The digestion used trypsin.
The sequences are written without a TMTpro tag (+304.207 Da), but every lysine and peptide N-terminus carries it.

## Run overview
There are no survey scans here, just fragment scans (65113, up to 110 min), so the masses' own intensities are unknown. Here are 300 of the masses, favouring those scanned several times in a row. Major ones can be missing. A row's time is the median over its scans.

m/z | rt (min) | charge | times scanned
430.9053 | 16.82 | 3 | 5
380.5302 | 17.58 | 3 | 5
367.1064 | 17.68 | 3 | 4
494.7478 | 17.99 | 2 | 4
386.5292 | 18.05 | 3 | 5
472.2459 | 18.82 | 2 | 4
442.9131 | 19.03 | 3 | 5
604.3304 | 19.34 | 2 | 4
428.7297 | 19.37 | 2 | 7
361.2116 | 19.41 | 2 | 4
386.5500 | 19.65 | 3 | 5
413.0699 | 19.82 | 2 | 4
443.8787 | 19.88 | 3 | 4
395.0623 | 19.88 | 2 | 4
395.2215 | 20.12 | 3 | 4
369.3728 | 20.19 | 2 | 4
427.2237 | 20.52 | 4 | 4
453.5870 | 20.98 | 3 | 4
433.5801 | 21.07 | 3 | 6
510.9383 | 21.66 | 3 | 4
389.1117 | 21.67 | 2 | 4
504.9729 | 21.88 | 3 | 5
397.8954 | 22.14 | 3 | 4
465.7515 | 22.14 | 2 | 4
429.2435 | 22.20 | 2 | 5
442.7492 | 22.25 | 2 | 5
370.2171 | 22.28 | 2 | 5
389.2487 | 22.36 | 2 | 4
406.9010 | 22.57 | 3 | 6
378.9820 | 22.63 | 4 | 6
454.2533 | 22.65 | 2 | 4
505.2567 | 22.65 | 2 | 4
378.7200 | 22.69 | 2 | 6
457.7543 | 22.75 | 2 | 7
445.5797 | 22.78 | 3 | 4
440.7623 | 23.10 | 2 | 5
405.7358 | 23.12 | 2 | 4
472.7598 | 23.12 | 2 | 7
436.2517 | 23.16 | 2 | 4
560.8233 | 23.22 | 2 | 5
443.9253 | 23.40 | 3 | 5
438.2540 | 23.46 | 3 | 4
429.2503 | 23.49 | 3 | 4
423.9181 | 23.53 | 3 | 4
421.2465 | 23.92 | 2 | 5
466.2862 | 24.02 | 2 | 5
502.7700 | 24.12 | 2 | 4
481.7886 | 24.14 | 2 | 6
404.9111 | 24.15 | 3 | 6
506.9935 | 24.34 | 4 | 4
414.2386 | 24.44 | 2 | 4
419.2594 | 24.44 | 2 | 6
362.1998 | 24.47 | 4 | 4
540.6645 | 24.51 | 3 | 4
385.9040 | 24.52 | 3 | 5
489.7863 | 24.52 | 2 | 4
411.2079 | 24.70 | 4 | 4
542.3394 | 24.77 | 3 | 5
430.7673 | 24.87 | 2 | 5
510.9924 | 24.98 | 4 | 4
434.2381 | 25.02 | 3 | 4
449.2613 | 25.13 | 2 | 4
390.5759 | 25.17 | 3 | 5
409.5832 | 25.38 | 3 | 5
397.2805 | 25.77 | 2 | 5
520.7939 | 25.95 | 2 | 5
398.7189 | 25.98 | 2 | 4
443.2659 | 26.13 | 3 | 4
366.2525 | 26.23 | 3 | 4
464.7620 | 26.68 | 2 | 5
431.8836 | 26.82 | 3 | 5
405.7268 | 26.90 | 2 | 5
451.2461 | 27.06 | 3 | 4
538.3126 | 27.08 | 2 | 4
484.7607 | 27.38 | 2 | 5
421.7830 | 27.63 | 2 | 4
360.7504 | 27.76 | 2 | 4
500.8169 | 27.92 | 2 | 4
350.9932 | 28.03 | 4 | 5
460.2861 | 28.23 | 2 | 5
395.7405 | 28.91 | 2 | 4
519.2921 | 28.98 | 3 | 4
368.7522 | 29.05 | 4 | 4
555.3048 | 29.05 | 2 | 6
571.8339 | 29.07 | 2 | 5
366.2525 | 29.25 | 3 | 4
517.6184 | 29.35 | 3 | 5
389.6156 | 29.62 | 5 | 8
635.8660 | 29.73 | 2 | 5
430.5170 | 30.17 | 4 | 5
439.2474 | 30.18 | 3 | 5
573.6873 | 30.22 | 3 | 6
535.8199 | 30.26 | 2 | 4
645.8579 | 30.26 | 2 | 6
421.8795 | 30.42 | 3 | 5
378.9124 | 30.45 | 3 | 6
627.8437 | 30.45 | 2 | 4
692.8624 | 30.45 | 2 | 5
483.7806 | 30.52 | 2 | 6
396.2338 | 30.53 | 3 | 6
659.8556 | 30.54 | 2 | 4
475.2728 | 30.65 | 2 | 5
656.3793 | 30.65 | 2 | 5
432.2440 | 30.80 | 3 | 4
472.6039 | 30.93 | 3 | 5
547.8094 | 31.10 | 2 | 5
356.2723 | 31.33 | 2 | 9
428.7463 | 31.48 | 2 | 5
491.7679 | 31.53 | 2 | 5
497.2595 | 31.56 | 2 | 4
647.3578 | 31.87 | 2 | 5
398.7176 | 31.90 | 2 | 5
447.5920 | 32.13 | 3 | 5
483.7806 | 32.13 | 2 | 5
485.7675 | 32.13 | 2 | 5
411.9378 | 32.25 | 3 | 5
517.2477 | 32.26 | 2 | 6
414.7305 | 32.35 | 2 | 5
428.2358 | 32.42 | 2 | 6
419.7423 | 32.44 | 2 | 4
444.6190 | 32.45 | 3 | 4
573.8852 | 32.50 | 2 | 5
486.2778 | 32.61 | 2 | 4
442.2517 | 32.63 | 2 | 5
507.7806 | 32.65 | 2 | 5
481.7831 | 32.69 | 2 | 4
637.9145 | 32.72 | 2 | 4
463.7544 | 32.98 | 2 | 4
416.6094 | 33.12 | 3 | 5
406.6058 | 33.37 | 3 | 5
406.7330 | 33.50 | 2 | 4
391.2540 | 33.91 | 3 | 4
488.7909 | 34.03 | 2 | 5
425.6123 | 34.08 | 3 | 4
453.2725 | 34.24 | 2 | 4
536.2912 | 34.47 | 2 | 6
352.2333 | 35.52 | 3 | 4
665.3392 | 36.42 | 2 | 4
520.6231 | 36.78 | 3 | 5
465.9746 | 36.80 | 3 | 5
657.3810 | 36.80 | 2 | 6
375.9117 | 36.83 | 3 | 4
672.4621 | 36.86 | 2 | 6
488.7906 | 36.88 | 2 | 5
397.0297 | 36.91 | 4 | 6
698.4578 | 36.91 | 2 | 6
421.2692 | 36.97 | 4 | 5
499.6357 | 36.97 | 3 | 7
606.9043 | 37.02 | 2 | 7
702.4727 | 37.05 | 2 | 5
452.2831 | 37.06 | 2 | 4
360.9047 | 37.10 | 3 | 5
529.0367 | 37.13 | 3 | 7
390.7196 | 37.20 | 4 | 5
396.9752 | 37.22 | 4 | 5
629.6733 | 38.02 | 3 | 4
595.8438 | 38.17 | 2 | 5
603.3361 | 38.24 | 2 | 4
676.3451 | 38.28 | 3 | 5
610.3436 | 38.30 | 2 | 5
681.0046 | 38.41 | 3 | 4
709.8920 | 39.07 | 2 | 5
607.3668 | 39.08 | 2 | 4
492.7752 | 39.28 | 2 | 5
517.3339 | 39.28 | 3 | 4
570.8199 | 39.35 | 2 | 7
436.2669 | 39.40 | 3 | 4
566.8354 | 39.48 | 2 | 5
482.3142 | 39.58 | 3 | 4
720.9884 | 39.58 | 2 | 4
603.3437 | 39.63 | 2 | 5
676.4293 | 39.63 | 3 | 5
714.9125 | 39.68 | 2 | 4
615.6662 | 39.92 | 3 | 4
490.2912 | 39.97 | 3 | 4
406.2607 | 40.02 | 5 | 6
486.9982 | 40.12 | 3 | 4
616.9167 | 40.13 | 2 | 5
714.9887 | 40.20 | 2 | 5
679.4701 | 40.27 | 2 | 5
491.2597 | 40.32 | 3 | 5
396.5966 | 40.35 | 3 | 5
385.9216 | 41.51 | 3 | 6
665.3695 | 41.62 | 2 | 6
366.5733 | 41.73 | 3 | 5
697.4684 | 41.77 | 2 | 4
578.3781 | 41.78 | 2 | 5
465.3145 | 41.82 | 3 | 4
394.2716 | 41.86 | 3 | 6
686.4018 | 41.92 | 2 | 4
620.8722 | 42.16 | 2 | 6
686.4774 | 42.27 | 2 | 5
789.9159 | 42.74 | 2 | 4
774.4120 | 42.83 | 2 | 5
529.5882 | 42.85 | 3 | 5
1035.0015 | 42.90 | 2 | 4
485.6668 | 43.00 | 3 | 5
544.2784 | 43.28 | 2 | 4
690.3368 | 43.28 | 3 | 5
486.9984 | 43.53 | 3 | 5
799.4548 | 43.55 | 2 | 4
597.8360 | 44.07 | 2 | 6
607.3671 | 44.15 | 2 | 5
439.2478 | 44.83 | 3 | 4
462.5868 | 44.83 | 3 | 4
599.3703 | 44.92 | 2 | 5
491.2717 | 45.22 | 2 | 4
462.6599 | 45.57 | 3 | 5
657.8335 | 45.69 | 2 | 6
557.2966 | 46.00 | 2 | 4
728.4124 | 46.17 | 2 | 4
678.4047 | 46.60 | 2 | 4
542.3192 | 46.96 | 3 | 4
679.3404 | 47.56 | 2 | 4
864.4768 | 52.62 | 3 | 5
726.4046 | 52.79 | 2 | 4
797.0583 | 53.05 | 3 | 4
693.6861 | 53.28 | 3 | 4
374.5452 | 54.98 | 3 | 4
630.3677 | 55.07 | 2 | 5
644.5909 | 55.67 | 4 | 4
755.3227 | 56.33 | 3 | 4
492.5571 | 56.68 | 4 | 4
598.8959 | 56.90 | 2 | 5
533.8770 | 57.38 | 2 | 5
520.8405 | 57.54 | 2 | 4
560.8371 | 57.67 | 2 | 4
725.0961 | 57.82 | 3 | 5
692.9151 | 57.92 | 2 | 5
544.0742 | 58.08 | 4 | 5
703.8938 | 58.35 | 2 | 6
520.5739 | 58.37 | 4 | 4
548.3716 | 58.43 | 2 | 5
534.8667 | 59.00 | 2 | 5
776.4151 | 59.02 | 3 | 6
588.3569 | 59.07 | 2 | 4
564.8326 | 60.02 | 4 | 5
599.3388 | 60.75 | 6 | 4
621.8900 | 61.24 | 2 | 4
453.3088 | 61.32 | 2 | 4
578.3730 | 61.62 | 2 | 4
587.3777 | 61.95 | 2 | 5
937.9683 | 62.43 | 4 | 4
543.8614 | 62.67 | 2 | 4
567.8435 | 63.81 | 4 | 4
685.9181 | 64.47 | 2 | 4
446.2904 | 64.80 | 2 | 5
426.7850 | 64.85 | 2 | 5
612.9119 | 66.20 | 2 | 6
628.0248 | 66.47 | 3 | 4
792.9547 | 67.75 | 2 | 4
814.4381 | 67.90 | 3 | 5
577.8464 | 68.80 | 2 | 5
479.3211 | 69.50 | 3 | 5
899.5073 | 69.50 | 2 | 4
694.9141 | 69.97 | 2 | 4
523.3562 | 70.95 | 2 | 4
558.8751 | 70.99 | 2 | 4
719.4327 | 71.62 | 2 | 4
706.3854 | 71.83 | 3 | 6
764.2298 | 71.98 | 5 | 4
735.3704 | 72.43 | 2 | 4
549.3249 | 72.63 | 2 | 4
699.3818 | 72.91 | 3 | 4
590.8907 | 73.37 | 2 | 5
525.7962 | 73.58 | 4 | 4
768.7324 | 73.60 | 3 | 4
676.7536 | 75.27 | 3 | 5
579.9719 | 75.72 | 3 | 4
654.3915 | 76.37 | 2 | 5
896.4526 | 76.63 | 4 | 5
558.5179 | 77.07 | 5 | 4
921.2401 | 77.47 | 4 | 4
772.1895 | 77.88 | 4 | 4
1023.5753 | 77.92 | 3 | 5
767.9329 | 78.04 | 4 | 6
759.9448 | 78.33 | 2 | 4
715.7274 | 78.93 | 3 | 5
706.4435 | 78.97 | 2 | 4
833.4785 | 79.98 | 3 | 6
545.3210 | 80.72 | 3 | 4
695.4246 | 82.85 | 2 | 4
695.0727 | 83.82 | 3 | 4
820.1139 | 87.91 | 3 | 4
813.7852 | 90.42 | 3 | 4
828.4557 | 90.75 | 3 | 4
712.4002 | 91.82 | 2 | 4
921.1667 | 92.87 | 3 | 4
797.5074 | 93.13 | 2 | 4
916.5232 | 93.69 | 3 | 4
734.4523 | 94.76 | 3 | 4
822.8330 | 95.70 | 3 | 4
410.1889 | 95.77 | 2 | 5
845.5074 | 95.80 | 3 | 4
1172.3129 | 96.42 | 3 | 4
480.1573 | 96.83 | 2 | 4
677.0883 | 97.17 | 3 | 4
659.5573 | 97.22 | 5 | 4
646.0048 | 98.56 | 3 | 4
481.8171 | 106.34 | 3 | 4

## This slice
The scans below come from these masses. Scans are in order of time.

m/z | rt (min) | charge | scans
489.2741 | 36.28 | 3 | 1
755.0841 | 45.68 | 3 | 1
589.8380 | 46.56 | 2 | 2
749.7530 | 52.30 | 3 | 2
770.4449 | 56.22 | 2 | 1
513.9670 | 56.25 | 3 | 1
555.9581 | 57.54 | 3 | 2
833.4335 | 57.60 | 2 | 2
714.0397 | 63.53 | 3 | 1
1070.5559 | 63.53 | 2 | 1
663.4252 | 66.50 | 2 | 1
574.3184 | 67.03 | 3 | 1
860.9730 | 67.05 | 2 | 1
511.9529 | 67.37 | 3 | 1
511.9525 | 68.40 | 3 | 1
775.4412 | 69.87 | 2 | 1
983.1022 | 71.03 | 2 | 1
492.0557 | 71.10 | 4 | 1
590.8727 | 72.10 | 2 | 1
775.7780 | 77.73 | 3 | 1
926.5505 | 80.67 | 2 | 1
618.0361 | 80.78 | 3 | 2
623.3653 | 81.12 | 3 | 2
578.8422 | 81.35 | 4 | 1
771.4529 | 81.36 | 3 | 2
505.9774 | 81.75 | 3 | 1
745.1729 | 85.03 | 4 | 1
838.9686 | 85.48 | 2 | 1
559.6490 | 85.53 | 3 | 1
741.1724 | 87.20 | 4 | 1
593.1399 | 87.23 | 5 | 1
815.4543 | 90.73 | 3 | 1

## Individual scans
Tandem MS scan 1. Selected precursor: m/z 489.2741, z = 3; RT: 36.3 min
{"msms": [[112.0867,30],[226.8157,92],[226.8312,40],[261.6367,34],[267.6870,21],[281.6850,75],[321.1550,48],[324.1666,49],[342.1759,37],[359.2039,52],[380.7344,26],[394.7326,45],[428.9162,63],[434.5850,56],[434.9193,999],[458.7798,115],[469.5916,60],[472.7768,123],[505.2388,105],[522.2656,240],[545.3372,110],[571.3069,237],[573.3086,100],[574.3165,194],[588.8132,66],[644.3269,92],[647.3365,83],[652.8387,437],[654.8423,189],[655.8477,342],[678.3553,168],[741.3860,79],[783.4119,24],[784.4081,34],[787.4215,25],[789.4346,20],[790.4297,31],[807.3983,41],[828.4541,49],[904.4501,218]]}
Candidates:
  TRPEGVPSRY - 90%
Peak identities: R-NH3 immonium 112.0867; y4^2 261.6367; b2^2 281.6850; y2-NH3 321.1550; b4^2 394.7326; b6^2 472.7768; y4-NH3 505.2388; y4 522.2656; b2-NH3 545.3372; y6 678.3553; y7 807.3983; b5-NH3 828.4541; y8 904.4501

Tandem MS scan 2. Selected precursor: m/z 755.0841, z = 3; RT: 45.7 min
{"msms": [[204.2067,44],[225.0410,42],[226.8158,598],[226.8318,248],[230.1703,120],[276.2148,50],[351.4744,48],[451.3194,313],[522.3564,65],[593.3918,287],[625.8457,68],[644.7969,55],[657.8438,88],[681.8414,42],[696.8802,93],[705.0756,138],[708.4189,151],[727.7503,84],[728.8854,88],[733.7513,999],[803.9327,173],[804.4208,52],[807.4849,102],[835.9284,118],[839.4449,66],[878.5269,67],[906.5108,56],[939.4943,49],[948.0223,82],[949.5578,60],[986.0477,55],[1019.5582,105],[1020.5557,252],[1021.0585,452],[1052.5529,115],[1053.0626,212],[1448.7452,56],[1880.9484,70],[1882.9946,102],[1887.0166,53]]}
Candidates:
  M[Oxidation]EEGKDAAVDAAK - 99%
Peak identities: y1 451.3194; y2 522.3564; y3 593.3918; b6^2 657.8438; y4 708.4189; b8^2 728.8854; precursor-CH4SO^3 733.7513; y5 807.4849; b10^2 835.9284; y6 878.5269; y12^2 906.5108; y7 949.5578

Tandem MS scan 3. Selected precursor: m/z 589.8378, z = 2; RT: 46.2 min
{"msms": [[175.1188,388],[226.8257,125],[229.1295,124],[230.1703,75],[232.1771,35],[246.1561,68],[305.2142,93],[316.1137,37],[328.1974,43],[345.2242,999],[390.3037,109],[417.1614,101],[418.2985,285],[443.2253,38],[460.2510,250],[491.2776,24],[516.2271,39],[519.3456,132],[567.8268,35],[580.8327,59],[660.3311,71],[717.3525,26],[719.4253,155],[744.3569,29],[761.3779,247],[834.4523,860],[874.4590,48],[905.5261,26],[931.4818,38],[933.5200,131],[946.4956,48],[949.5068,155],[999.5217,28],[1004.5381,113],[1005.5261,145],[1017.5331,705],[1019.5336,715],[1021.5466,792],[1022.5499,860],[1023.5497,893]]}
Candidates:
  ITAEDVAR - 95%
Peak identities: y1 175.1188; y2-NH3 229.1295; y2 246.1561; whole tag 305.2142; int. AED 316.1137; y3-NH3 328.1974; y3 345.2242; a1 390.3037; int. TAED 417.1614; b1 418.2985; y4-NH3 443.2253; y4 460.2510; b2 519.3456; precursor-H2O^2 580.8327; y6 660.3311; b4 719.4253; y7-NH3 744.3569; y7 761.3779; b5 834.4523; a6 905.5261; b6 933.5200

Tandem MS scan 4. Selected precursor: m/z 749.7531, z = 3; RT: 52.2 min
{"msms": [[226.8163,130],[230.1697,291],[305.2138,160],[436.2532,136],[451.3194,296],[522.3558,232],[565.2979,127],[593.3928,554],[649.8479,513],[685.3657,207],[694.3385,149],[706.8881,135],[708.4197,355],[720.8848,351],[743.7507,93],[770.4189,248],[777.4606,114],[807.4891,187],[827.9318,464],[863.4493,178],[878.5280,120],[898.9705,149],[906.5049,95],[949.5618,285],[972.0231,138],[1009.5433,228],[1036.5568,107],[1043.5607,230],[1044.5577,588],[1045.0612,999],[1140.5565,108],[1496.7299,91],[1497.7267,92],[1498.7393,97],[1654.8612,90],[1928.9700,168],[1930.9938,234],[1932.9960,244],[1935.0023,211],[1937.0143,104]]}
Compared with scan 2, the neutral mass is about 15.99 Da lighter. Shared peaks include that scan's y1, y2, y3, y4, y5, y6, y7 and y12^2. Moved by the same mass, divided by the ion's charge: scan 2's b6^2 to 649.8479, b8^2 to 720.8848, b10^2 to 827.9318.
Candidates:
  MEEGKDAAVDAAK - 99%
Peak identities: whole tag 305.2138; b1 436.2532; y1 451.3194; y2 522.3558; b2 565.2979; y3 593.3928; b6^2 649.8479; b7^2 685.3657; b3 694.3385; y4 708.4197; b8^2 720.8848; precursor-H2O^3 743.7507; b9^2 770.4189; y10^2 777.4606; y5 807.4891; b10^2 827.9318; b11^2 863.4493; y6 878.5280; b12^2 898.9705; y12^2 906.5049; y7 949.5618; b10 1654.8612

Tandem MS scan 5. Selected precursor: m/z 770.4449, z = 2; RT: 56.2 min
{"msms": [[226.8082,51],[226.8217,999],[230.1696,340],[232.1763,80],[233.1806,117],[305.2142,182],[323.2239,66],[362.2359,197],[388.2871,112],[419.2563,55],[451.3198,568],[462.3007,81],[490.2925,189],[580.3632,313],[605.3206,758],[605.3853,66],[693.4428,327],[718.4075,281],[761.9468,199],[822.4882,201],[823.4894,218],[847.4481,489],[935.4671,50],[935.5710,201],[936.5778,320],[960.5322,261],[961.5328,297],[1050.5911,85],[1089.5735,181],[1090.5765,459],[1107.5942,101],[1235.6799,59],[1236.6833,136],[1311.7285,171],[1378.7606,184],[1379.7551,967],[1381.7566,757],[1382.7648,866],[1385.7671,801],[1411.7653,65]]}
Candidates:
  GQDLELEK - 99%
Peak identities: whole tag 305.2142; b1 362.2359; y1 451.3198; a2 462.3007; b2 490.2925; y2 580.3632; b3 605.3206; y3 693.4428; b4 718.4075; y4 822.4882; b5 847.4481; y5 935.5710; b6 960.5322; b6+i 961.5328; y6 1050.5911; b7 1089.5735

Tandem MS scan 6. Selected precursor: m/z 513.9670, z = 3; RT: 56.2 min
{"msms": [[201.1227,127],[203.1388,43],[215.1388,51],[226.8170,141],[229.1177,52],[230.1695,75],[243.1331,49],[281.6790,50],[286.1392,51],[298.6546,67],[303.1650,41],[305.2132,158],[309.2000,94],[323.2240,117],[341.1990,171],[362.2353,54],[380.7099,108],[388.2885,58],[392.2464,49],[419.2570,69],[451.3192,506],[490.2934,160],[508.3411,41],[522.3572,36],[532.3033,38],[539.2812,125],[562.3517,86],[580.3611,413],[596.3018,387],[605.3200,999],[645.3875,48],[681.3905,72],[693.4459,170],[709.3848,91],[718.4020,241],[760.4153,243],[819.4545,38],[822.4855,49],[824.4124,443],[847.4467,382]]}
The same neutral mass as scan 5, in a different charge state and at about the same time. Recurring here: scan 5's b2, b3, b4, b5, y1, y2, y3 and y4.
Candidates:
  GQDLELEK - 99%
Peak identities: int. DL-CO 201.1227; int. LE-CO 215.1388; int. DL 229.1177; int. LE 243.1331; y2-H2O^2 281.6790; whole tag 305.2132; b1 362.2353; y1 451.3192; b2 490.2934; y2-H2O 562.3517; y2 580.3611; b3 605.3200; y3 693.4459; b4 718.4020; a5 819.4545; y4 822.4855; b5 847.4467

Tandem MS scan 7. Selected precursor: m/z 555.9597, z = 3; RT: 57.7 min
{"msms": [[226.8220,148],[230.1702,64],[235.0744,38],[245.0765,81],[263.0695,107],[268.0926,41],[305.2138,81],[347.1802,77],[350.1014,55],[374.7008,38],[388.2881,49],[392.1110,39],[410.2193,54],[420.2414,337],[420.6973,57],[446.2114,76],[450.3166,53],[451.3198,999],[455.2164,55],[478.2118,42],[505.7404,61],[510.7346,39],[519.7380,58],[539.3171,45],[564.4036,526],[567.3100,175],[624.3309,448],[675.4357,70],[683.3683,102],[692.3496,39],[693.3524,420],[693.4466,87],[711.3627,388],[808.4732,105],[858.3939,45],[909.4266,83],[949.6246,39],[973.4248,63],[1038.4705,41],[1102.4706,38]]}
Candidates:
  DFGSM[Oxidation]DELK - 99%
Peak identities: int. SM[Oxidation] 235.0744; int. DE 245.0765; int. M[Oxidation]D 263.0695; whole tag 305.2138; int. SM[Oxidation]D 350.1014; int. M[Oxidation]DE 392.1110; b1 420.2414; y1 451.3198; a2 539.3171; y2 564.4036; b2 567.3100; b3 624.3309; y3-H2O 675.4357; a4 683.3683; b4-H2O 693.3524; y3 693.4466; b4 711.3627; y4 808.4732; b5 858.3939; b6-CH4SO 909.4266; b6 973.4248; b7-CH4SO 1038.4705; b7 1102.4706

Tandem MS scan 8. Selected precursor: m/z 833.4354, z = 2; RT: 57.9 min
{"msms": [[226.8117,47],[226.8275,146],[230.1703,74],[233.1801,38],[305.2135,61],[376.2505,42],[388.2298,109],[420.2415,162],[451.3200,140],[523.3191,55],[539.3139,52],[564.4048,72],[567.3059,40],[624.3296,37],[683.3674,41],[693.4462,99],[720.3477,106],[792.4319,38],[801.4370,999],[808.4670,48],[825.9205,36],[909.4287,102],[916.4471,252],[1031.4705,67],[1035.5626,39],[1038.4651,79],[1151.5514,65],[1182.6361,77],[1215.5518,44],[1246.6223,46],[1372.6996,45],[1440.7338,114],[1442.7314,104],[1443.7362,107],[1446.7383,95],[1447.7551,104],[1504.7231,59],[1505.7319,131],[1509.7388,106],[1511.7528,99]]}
Same neutral mass as scan 7, in a different charge state and at about the same time. Recurring here: scan 7's b1, b2, b3, y1, y2, y3 and y4.
Candidates:
  DFGSM[Oxidation]DELK - 99%
Peak identities: whole tag 305.2135; b1 420.2415; y1 451.3200; a2 539.3139; y2 564.4048; b2 567.3059; b3 624.3296; y3 693.4462; precursor-CH4SO^2 801.4370; y4 808.4670; b6-CH4SO 909.4287; y7-CH4SO 1035.5626; b7-CH4SO 1038.4651; b8-CH4SO 1151.5514; y8-CH4SO 1182.6361; b8 1215.5518; y8 1246.6223

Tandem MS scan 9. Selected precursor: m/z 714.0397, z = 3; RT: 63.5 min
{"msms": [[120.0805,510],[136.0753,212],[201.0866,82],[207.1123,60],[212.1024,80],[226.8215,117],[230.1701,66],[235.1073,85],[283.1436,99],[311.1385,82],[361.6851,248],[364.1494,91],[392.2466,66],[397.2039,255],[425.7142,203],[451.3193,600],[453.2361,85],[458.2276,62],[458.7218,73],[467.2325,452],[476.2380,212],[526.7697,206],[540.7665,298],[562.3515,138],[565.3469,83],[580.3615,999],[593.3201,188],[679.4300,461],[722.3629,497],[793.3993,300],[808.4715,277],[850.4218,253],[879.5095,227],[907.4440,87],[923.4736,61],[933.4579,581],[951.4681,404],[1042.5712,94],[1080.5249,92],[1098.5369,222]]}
Candidates:
  SSNEAGTFYAEVEK - 99%
Peak identities: F immonium 120.0805; Y immonium 136.0753; int. EA 201.0866; int. YA-CO 207.1123; int. YA 235.1073; int. FY-CO 283.1436; int. FY 311.1385; int. YAE 364.1494; b1 392.2466; y1 451.3193; y2-H2O 562.3515; y2 580.3615; b3 593.3201; y3 679.4300; b4 722.3629; b5 793.3993; y4 808.4715; b6 850.4218; y5 879.5095; a7 923.4736; b7-H2O 933.4579; b7 951.4681; y6 1042.5712; b8-H2O 1080.5249; b8 1098.5369

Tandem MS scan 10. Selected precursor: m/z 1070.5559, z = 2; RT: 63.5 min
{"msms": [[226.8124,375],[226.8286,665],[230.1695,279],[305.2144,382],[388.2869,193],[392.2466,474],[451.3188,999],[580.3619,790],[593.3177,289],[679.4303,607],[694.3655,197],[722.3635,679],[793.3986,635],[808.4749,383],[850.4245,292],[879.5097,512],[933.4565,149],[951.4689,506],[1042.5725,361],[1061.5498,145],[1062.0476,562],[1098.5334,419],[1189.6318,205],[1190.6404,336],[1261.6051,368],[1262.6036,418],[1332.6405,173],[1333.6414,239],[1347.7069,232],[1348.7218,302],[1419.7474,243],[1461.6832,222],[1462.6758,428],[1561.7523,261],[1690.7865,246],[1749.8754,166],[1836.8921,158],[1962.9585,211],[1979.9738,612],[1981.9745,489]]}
The same neutral mass as scan 9, at another charge and at about the same time. Recurring here: scan 9's b7, b8, y1, y2, y3, y4, y5 and y6.
Candidates:
  SSNEAGTFYAEVEK - 99%
Peak identities: whole tag 305.2144; b1 392.2466; y1 451.3188; y2 580.3619; b3 593.3177; y3 679.4303; a4 694.3655; b4 722.3635; b5 793.3986; y4 808.4749; b6 850.4245; y5 879.5097; b7-H2O 933.4565; b7 951.4689; y6 1042.5725; precursor-H2O^2 1061.5498; precursor-NH3^2 1062.0476; b8 1098.5334; y7 1189.6318; b9 1261.6051; b9+i 1262.6036; b10 1332.6405; b10+i 1333.6414; y9 1347.7069; y9+i 1348.7218; b11 1461.6832

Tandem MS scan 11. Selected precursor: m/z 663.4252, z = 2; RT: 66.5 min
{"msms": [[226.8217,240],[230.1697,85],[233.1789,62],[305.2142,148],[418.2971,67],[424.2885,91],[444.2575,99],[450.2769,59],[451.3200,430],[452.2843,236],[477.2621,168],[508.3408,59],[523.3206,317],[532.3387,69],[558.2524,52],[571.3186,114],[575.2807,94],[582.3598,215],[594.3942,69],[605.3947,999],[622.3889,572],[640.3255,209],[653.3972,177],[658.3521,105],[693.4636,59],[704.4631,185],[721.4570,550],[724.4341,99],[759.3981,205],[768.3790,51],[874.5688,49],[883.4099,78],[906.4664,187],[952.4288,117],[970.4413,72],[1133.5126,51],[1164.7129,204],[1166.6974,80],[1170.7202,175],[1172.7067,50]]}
Candidates:
  FAVVPGK - 99%
Peak identities: whole tag 305.2142; a1 424.2885; y1 451.3200; b1 452.2843; y2 508.3408; b2 523.3206; a3 594.3942; y3 605.3947; b3 622.3889; a4 693.4636; y4 704.4631; b4 721.4570; y6 874.5688

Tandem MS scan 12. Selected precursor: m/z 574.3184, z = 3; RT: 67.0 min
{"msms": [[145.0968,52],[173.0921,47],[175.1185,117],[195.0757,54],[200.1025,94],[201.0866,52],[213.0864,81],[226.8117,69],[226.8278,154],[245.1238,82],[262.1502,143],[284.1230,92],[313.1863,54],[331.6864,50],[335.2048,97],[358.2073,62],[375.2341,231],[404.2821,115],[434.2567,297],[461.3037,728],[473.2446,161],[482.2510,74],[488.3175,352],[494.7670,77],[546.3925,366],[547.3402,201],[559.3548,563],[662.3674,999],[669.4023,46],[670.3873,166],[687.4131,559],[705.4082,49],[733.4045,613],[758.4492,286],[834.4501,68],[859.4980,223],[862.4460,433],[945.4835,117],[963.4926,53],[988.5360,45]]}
Candidates:
  ELDAETAQAIISR - 99%
Peak identities: int. TA-CO 145.0968; int. TA 173.0921; y1 175.1185; int. AQ 200.1025; int. AE 201.0866; y2-NH3 245.1238; y2 262.1502; int. QAI 313.1863; y6-H2O^2 335.2048; y3-NH3 358.2073; y3 375.2341; b1 434.2567; y4 488.3175; b2 547.3402; y5 559.3548; b3 662.3674; y6-H2O 669.4023; y6-NH3 670.3873; y6 687.4131; a4 705.4082; b4 733.4045; y7 758.4492; a5 834.4501; y8 859.4980; b5 862.4460; b6-H2O 945.4835; b6 963.4926; y9 988.5360

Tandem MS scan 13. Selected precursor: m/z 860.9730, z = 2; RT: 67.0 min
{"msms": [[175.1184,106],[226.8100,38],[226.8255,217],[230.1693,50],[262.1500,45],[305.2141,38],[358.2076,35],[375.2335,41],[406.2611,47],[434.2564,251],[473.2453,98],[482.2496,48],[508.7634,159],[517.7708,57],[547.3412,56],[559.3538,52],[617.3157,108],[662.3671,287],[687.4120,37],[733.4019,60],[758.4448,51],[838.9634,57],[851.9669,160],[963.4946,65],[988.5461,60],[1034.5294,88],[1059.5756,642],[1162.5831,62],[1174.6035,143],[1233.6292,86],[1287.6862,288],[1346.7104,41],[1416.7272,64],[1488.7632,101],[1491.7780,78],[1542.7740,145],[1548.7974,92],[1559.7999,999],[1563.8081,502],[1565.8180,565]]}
Same neutral mass as scan 12, at another charge and at about the same time. The peaks in common include scan 12's b6, y1, y2, y3, y5, y6, y7 and y9.
Candidates:
  ELDAETAQAIISR - 99%
Peak identities: y1 175.1184; y2 262.1500; whole tag 305.2141; y3-NH3 358.2076; y3 375.2335; a1 406.2611; b1 434.2564; b2 547.3412; y5 559.3538; b3 662.3671; y6 687.4120; b4 733.4019; y7 758.4448; precursor-H2O^2 851.9669; b6 963.4946; y9 988.5461; b7 1034.5294; y10 1059.5756; b8 1162.5831; y11 1174.6035; b9 1233.6292; y12 1287.6862; b10 1346.7104

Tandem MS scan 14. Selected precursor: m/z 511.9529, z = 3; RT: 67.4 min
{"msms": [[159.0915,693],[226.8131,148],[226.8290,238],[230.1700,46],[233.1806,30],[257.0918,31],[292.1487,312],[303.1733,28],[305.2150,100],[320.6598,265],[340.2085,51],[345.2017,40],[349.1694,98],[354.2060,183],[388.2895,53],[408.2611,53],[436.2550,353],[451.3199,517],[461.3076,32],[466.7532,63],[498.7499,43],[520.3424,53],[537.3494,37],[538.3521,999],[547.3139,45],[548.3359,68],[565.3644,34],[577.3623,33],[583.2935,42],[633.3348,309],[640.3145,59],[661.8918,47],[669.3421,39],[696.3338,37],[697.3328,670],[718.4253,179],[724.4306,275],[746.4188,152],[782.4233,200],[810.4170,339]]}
Candidates:
  MM[Oxidation]GGLWSK - 98%
Peak identities: W immonium 159.0915; whole tag 305.2150; y3-NH3^2 354.2060; a1 408.2611; b1 436.2550; y1 451.3199; y2-H2O 520.3424; y2 538.3521; b2 583.2935; b4-CH4SO 633.3348; b3 640.3145; a4 669.3421; b4 697.3328; y3 724.4306; b5-CH4SO 746.4188; a5 782.4233; b5 810.4170

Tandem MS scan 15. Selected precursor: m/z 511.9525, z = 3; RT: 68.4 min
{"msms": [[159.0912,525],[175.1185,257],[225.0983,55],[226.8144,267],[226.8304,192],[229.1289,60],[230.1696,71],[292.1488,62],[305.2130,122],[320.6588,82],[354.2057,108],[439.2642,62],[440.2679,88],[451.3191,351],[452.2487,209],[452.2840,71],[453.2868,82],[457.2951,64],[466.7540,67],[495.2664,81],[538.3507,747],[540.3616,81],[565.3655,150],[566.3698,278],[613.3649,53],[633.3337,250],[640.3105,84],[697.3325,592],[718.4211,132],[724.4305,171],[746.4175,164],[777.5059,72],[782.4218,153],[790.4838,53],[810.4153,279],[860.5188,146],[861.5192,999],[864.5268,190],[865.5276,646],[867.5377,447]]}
The same precursor as scan 14. A modification may sit on another residue here, which would move the fragments between the two sites. The peaks in common include scan 14's b3, b4, b5, y1, y2 and y3.
Candidates:
  M[Oxidation]MGGLWSK - 95%
Peak identities: W immonium 159.0912; whole tag 305.2130; y3-NH3^2 354.2057; y1 451.3191; b1 452.2487; y2 538.3507; b4-CH4SO 633.3337; b3 640.3105; b4 697.3325; y3 724.4305; b5-CH4SO 746.4175; a5 782.4218; b5 810.4153

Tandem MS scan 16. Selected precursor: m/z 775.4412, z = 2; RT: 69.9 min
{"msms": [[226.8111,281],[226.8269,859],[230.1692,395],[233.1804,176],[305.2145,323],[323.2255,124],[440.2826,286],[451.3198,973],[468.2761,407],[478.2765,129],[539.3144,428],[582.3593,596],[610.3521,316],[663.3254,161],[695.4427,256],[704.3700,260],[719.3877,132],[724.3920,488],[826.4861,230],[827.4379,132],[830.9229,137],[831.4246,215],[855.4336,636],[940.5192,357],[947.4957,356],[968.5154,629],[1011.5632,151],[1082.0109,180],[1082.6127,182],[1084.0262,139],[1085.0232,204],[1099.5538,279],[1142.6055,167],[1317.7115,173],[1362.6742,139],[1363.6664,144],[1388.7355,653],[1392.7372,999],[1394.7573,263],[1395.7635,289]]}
Candidates:
  YAANMLMK - 99%
Peak identities: whole tag 305.2145; a1 440.2826; y1 451.3198; b1 468.2761; b2 539.3144; y2 582.3593; b3 610.3521; y3 695.4427; b4 724.3920; y4 826.4861; a5 827.4379; b5 855.4336; y5 940.5192; b6 968.5154; y6 1011.5632; y7 1082.6127; b7 1099.5538

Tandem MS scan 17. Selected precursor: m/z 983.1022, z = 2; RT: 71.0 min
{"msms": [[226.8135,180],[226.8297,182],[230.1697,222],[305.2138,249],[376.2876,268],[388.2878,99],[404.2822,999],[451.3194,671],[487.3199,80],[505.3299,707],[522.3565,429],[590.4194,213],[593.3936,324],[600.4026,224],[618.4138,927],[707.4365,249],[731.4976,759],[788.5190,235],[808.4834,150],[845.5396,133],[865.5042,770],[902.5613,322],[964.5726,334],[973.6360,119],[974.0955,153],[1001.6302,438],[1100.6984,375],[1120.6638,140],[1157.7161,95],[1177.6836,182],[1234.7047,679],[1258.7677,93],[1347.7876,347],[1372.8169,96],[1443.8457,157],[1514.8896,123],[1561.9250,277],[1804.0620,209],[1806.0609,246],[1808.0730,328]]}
Candidates:
  VTIIGGGVVGTNAAK - 99%
Peak identities: whole tag 305.2138; a1 376.2876; b1 404.2822; y1 451.3194; b2-H2O 487.3199; b2 505.3299; y2 522.3565; a3 590.4194; y3 593.3936; b3-H2O 600.4026; b3 618.4138; y4 707.4365; b4 731.4976; b5 788.5190; y5 808.4834; b6 845.5396; y6 865.5042; b7 902.5613; y7 964.5726; a8 973.6360; precursor-H2O^2 974.0955; b8 1001.6302; b9 1100.6984; y9 1120.6638; b10 1157.7161; y10 1177.6836; y11 1234.7047; b11 1258.7677; y12 1347.7876; b12 1372.8169; b13 1443.8457; b14 1514.8896; y14 1561.9250

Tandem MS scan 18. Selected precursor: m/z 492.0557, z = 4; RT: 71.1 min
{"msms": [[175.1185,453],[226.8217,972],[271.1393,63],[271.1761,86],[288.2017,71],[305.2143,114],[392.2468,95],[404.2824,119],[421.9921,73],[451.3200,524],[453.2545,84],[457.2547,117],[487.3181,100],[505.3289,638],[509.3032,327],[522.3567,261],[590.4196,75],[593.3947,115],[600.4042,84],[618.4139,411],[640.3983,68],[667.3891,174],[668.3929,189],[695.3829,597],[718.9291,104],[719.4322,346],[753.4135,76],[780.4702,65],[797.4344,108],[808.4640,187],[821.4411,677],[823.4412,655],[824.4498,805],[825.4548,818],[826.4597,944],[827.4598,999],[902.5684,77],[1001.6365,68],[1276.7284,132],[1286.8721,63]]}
The same neutral mass as scan 17, in a different charge state and at about the same time. The peaks in common include that scan's b1, b2, b3, b7, b8, y1, y2 and y3.
Candidates:
  VTIIGGGVVGTNAAK - 99%
Peak identities: int. GGGV 271.1393; whole tag 305.2143; b1 404.2824; y1 451.3200; b2-H2O 487.3181; b2 505.3289; y2 522.3567; a3 590.4196; y3 593.3947; b3-H2O 600.4042; b3 618.4139; b7 902.5684; b8 1001.6365

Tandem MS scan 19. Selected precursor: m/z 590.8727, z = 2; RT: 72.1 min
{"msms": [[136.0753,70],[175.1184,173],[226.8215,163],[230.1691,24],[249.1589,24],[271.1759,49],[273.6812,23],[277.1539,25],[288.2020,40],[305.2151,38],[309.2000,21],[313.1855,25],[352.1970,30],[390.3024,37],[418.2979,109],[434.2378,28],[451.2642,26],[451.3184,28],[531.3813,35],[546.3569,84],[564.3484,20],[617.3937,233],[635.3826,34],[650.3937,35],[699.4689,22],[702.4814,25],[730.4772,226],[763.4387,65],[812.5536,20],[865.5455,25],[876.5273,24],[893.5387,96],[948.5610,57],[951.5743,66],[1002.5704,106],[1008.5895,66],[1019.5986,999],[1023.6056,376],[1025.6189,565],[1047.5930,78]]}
Candidates:
  LQALYLR - 99%
Peak identities: Y immonium 136.0753; y1 175.1184; y2-NH3 271.1759; y2 288.2020; whole tag 305.2151; int. QAL 313.1855; a1 390.3024; b1 418.2979; y3-NH3 434.2378; y3 451.2642; b2 546.3569; y4 564.3484; b3 617.3937; y5 635.3826; a4 702.4814; b4 730.4772; y6 763.4387; a5 865.5455; b5 893.5387

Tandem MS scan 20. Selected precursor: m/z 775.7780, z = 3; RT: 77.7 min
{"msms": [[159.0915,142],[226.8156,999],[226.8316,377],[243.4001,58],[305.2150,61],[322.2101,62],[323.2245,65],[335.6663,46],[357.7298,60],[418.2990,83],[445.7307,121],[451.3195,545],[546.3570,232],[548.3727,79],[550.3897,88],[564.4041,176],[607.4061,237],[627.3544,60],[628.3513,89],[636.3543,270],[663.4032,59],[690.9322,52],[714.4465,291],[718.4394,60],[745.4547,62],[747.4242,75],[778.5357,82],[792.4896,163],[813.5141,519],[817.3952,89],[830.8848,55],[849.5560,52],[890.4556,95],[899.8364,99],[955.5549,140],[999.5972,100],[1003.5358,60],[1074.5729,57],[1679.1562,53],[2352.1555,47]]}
Candidates:
  IGAPAVWSQGVYGQGVK - 99%
Peak identities: W immonium 159.0915; whole tag 305.2150; b1 418.2990; y1 451.3195; b3 546.3570; y2 550.3897; y3 607.4061; b5 714.4465; y4-NH3 718.4394; y5 792.4896; b6 813.5141; y6 955.5549; b7 999.5972

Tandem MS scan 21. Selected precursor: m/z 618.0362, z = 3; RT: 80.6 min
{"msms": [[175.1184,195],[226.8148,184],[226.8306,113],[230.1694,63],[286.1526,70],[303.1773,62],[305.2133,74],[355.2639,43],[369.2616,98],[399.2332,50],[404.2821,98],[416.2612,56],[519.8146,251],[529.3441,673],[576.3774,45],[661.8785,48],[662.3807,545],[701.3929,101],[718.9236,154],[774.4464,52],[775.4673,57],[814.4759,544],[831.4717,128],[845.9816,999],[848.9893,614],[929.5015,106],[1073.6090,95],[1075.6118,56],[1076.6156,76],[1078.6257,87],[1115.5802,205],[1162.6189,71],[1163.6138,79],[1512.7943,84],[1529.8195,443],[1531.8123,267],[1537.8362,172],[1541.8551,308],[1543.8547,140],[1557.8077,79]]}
Candidates:
  KWDLGDIIGAR - 99%
Peak identities: y1 175.1184; y3-NH3 286.1526; y3 303.1773; whole tag 305.2133; b1^2 369.2616; y4-NH3 399.2332; y4 416.2612; b3^2 519.8146; y5 529.3441; b6^2 662.3807; y7 701.3929; b7^2 718.9236; b8^2 775.4673; y8 814.4759; y9 929.5015; y10 1115.5802

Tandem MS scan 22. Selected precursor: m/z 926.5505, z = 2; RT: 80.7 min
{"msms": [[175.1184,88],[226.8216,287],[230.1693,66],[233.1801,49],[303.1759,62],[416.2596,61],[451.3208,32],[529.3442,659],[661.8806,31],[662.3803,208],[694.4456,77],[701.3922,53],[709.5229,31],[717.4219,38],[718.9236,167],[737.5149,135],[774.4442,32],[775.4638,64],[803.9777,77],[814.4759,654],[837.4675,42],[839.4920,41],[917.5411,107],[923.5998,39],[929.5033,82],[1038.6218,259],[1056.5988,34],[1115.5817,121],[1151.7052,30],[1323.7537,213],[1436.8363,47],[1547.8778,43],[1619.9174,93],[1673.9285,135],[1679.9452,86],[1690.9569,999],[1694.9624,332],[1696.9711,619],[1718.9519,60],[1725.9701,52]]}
Same neutral mass as scan 21, in a different charge state and at about the same time. Recurring here: that scan's y1, y3, y4, y5, y7, y8, y9 and y10.
Candidates:
  KWDLGDIIGAR - 99%
Peak identities: y1 175.1184; y3 303.1759; y4 416.2596; y5 529.3442; b6^2 662.3803; y7 701.3922; a1 709.5229; b7^2 718.9236; b1 737.5149; b8^2 775.4638; b9^2 803.9777; y8 814.4759; b10^2 839.4920; precursor-H2O^2 917.5411; b2 923.5998; y9 929.5033; b3 1038.6218; y10 1115.5817; b4 1151.7052; b6 1323.7537; b7 1436.8363

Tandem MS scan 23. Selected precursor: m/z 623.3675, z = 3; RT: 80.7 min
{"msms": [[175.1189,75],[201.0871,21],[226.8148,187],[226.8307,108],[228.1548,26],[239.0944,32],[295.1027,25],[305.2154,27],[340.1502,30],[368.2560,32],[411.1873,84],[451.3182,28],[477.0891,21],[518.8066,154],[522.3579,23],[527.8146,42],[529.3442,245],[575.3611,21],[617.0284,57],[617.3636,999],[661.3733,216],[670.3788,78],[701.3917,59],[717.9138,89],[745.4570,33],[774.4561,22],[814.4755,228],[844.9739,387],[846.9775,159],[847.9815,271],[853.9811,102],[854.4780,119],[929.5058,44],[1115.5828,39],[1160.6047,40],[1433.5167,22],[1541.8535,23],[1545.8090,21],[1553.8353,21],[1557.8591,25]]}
Compared with scan 21, this peptide measures about 15.99 Da heavier. Shared peaks include that scan's y1, y5, y7, y8 and y9. Moved by the same mass, divided by the ion's charge: that scan's b3^2 to 527.8146, b6^2 to 670.3788.
Candidates:
  KW[Oxidation]DLGDIIGAR - 90%
Peak identities: y1 175.1189; whole tag 305.2154; b3-H2O^2 518.8066; b3^2 527.8146; y5 529.3442; precursor-H2O^3 617.3636; b6-H2O^2 661.3733; b6^2 670.3788; y7 701.3917; b7-H2O^2 717.9138; b8-H2O^2 774.4561; y8 814.4755; y9 929.5058

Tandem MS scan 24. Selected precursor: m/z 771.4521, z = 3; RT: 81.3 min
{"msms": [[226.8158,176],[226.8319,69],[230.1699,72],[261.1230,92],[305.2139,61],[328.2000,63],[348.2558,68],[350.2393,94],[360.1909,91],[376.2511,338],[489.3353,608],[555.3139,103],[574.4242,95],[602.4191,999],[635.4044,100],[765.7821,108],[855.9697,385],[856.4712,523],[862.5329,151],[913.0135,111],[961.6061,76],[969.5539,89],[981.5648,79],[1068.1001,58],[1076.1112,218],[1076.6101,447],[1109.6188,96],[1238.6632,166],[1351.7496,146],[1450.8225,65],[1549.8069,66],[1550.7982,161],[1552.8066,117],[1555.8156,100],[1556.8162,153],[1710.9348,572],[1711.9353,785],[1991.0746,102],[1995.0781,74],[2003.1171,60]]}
Candidates:
  ALIPYVIEQTSKGER - 99%
Peak identities: int. PY 261.1230; whole tag 305.2139; a1 348.2558; int. PYV 360.1909; b1 376.2511; b2 489.3353; y7^2 555.3139; a3 574.4242; b3 602.4191; precursor-NH3^3 765.7821; y12^2 855.9697; y12^2+i 856.4712; b5 862.5329; b6 961.6061; y6 981.5648; y7 1109.6188; y8 1238.6632; y9 1351.7496; y10 1450.8225; y12 1710.9348; y12+i 1711.9353

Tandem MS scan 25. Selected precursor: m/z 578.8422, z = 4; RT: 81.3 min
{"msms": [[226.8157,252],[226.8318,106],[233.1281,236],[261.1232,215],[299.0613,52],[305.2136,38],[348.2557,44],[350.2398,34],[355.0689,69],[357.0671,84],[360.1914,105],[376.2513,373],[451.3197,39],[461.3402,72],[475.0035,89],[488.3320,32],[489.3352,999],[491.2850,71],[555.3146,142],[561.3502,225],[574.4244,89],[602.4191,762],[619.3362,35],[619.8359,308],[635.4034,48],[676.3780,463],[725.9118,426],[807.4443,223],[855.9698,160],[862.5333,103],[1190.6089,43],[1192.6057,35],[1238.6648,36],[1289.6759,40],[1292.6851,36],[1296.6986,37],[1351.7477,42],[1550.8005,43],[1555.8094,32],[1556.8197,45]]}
Same neutral mass as scan 24, at another charge and at about the same time. The peaks in common include scan 24's b1, b2, b3, b5, y7^2, y8, y9 and y12^2.
Candidates:
  ALIPYVIEQTSKGER - 99%
Peak identities: int. PY-CO 233.1281; int. PY 261.1232; whole tag 305.2136; a1 348.2557; int. PYV 360.1914; b1 376.2513; a2 461.3402; b2 489.3352; y6^2 491.2850; y7^2 555.3146; a3 574.4244; b3 602.4191; y8^2 619.8359; y9^2 676.3780; y10^2 725.9118; y11^2 807.4443; y12^2 855.9698; b5 862.5333; y8 1238.6648; y9 1351.7477

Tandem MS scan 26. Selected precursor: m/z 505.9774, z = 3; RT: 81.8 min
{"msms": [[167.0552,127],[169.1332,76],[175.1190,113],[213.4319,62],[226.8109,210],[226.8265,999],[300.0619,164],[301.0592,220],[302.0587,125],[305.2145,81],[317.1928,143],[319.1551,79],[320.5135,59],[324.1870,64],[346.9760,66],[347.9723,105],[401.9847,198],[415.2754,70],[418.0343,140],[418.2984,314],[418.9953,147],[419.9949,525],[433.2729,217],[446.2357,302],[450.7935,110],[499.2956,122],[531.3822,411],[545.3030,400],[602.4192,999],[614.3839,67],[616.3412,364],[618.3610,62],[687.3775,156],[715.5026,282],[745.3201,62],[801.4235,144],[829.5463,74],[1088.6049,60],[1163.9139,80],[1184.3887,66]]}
Candidates:
  LLALNAAVEAAR - 85%
  ILALNAAVEAAR - 10%
Peak identities, assuming the first: y1 175.1190; whole tag 305.2145; y3 317.1928; b1 418.2984; y4 446.2357; b2 531.3822; y5 545.3030; b3 602.4192; y6 616.3412; y7 687.3775; b4 715.5026; y8 801.4235; b5 829.5463

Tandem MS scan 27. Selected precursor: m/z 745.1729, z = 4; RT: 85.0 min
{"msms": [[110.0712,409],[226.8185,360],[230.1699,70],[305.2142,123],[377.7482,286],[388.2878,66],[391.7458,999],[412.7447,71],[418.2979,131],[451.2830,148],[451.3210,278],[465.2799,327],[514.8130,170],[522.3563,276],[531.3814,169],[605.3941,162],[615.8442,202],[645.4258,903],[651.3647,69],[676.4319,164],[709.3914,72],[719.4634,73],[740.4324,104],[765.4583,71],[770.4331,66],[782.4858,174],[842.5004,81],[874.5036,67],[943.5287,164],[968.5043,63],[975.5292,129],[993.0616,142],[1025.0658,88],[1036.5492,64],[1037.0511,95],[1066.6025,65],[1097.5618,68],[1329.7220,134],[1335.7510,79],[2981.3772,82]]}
Candidates:
  ILNHFVSDAFKDELAM[Oxidation]AK - 99%
Peak identities: H immonium 110.0712; whole tag 305.2142; b4^2 391.7458; b1 418.2979; y1 451.3210; b5^2 465.2799; b6^2 514.8130; y2 522.3563; b2 531.3814; y3-CH4SO 605.3941; b8^2 615.8442; b3 645.4258; b9^2 651.3647; y4-CH4SO 676.4319; y4 740.4324; y8^2 765.4583; b15^3 770.4331; b4 782.4858; y10-CH4SO^2 842.5004; y10^2 874.5036; y12-CH4SO^2 943.5287; y12^2 975.5292; y13-CH4SO^2 993.0616; y13^2 1025.0658

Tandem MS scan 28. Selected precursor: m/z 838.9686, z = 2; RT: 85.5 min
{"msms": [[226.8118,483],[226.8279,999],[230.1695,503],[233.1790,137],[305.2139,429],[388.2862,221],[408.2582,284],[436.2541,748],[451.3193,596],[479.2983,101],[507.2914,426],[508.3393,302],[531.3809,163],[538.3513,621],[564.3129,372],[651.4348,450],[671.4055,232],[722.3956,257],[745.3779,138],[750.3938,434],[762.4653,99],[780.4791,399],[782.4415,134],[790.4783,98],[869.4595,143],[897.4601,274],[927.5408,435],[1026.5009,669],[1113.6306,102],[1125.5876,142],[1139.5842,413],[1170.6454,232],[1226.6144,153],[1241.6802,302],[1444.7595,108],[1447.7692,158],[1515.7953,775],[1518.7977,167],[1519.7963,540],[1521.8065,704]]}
Candidates:
  MAGWFELSK - 99%
Peak identities: whole tag 305.2139; a1 408.2582; b1 436.2541; y1 451.3193; a2 479.2983; b2 507.2914; y2 538.3513; b3 564.3129; y3 651.4348; a4 722.3956; b4 750.3938; y4-H2O 762.4653; y4 780.4791; a5 869.4595; b5 897.4601; y5 927.5408; b6 1026.5009; y6 1113.6306; b7 1139.5842; y7 1170.6454; b8 1226.6144; y8 1241.6802

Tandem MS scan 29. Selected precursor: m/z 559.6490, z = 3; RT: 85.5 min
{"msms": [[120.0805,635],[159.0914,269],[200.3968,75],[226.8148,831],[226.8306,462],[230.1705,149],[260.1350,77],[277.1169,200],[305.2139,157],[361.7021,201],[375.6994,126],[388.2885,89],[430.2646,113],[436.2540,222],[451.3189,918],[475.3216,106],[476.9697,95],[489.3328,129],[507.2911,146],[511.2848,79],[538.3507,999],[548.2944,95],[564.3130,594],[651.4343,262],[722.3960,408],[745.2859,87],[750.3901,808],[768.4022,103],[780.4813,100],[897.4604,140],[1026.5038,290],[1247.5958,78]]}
Same neutral mass as scan 28, at another charge and at about the same time. The peaks in common include scan 28's b3, b4, b5, b6, y1, y2, y3 and y4.
Candidates:
  MAGWFELSK - 99%
Peak identities: F immonium 120.0805; W immonium 159.0914; int. FE 277.1169; whole tag 305.2139; b1 436.2540; y1 451.3189; b2 507.2911; y2 538.3507; b3 564.3130; y3 651.4343; a4 722.3960; b4 750.3901; y4 780.4813; b5 897.4604; b6 1026.5038

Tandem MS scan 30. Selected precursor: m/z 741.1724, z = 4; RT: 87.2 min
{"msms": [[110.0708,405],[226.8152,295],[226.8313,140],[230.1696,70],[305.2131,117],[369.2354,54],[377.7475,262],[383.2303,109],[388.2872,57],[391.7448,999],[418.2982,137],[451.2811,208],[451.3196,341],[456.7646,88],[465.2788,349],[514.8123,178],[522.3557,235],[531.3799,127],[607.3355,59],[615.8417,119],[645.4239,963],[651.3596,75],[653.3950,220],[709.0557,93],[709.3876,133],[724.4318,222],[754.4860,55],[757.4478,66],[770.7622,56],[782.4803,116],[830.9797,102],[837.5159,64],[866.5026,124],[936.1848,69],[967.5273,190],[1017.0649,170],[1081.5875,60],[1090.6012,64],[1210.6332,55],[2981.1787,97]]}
Compared with scan 27, this peptide measures about 16.00 Da lighter. Recurring here: that scan's b4, b4^2, b5^2, b6^2, b8^2, b9^2, y1 and y2. Shifted by that mass, divided by the ion's charge: scan 27's y4 to 724.4318, y8^2 to 757.4478, y10^2 to 866.5026, y12^2 to 967.5273, y13^2 to 1017.0649.
Candidates:
  ILNHFVSDAFKDELAMAK - 99%
Peak identities: H immonium 110.0708; whole tag 305.2131; b4-NH3^2 383.2303; b4^2 391.7448; b1 418.2982; y1 451.3196; b5-NH3^2 456.7646; b5^2 465.2788; b6^2 514.8123; y2 522.3557; b2 531.3799; b8^2 615.8417; b3 645.4239; b9^2 651.3596; y3 653.3950; b13^3 709.0557; b13^3+i 709.3876; y4 724.4318; a4 754.4860; y8^2 757.4478; b4 782.4803; y9^2 830.9797; y5 837.5159; y10^2 866.5026; y12^2 967.5273; y13^2 1017.0649; y7 1081.5875; y14^2 1090.6012

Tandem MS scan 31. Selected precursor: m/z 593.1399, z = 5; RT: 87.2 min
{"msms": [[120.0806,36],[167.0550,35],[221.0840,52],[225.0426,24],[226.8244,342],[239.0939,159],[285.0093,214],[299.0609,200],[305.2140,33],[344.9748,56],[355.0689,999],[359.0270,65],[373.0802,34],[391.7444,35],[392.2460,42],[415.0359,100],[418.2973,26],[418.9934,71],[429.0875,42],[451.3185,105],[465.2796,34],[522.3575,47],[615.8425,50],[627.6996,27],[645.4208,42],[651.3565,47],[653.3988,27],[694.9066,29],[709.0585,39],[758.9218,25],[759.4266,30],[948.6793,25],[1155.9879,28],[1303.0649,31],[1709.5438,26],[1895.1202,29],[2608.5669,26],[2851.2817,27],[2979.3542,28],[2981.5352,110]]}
The same neutral mass as scan 30, in a different charge state and at about the same time. Shared peaks include that scan's b4^2, b5^2, b8^2, b9^2, b13^3, y1, y2 and y3.
Candidates:
  ILNHFVSDAFKDELAMAK - 99%
Peak identities: F immonium 120.0806; whole tag 305.2140; b4^2 391.7444; b1 418.2973; y1 451.3185; b5^2 465.2796; y2 522.3575; b8^2 615.8425; b11^3 627.6996; b3 645.4208; b9^2 651.3565; y3 653.3988; b13^3 709.0585

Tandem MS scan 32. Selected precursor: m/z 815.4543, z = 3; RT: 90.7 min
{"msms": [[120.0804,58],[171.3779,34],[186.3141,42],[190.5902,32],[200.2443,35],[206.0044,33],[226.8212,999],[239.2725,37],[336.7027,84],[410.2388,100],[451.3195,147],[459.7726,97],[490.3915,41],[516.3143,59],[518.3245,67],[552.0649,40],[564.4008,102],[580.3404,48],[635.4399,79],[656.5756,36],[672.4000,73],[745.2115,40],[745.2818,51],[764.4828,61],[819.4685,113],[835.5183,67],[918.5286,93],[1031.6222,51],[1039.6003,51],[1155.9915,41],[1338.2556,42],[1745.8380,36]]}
Candidates:
  VNPGFVLGADMGFAEAIK - 99%
Peak identities: F immonium 120.0804; y1 451.3195; b2 518.3245; y2 564.4008; y3 635.4399; b4 672.4000; y4 764.4828; b5 819.4685; y5 835.5183; b6 918.5286; b7 1031.6222; y7 1039.6003

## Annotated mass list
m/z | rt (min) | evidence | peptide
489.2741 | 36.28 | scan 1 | TRPEGVPSRY
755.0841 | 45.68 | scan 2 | M[Oxidation]EEGKDAAVDAAK
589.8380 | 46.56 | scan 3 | ITAEDVAR
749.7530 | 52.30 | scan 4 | MEEGKDAAVDAAK
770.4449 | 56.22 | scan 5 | GQDLELEK
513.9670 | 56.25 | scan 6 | GQDLELEK
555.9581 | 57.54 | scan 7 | DFGSM[Oxidation]DELK
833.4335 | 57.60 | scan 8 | DFGSM[Oxidation]DELK
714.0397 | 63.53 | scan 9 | SSNEAGTFYAEVEK
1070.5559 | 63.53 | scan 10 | SSNEAGTFYAEVEK
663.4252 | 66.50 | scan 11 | FAVVPGK
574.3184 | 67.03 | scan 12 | ELDAETAQAIISR
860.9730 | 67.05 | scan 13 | ELDAETAQAIISR
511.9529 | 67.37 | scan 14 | MM[Oxidation]GGLWSK
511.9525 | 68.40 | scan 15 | M[Oxidation]MGGLWSK
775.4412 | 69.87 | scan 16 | YAANMLMK
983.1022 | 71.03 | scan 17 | VTIIGGGVVGTNAAK
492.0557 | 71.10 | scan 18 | VTIIGGGVVGTNAAK
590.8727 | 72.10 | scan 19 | LQALYLR
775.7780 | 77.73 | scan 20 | IGAPAVWSQGVYGQGVK
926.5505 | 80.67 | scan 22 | KWDLGDIIGAR
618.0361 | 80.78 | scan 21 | KWDLGDIIGAR
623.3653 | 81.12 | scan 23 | KW[Oxidation]DLGDIIGAR
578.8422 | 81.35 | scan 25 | ALIPYVIEQTSKGER
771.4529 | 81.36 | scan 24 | ALIPYVIEQTSKGER
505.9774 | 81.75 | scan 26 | LLALNAAVEAAR
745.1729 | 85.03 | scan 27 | ILNHFVSDAFKDELAM[Oxidation]AK
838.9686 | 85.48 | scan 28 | MAGWFELSK
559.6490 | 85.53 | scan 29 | MAGWFELSK
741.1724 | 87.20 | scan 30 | ILNHFVSDAFKDELAMAK
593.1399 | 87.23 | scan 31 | ILNHFVSDAFKDELAMAK
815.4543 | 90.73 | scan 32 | VNPGFVLGADMGFAEAIK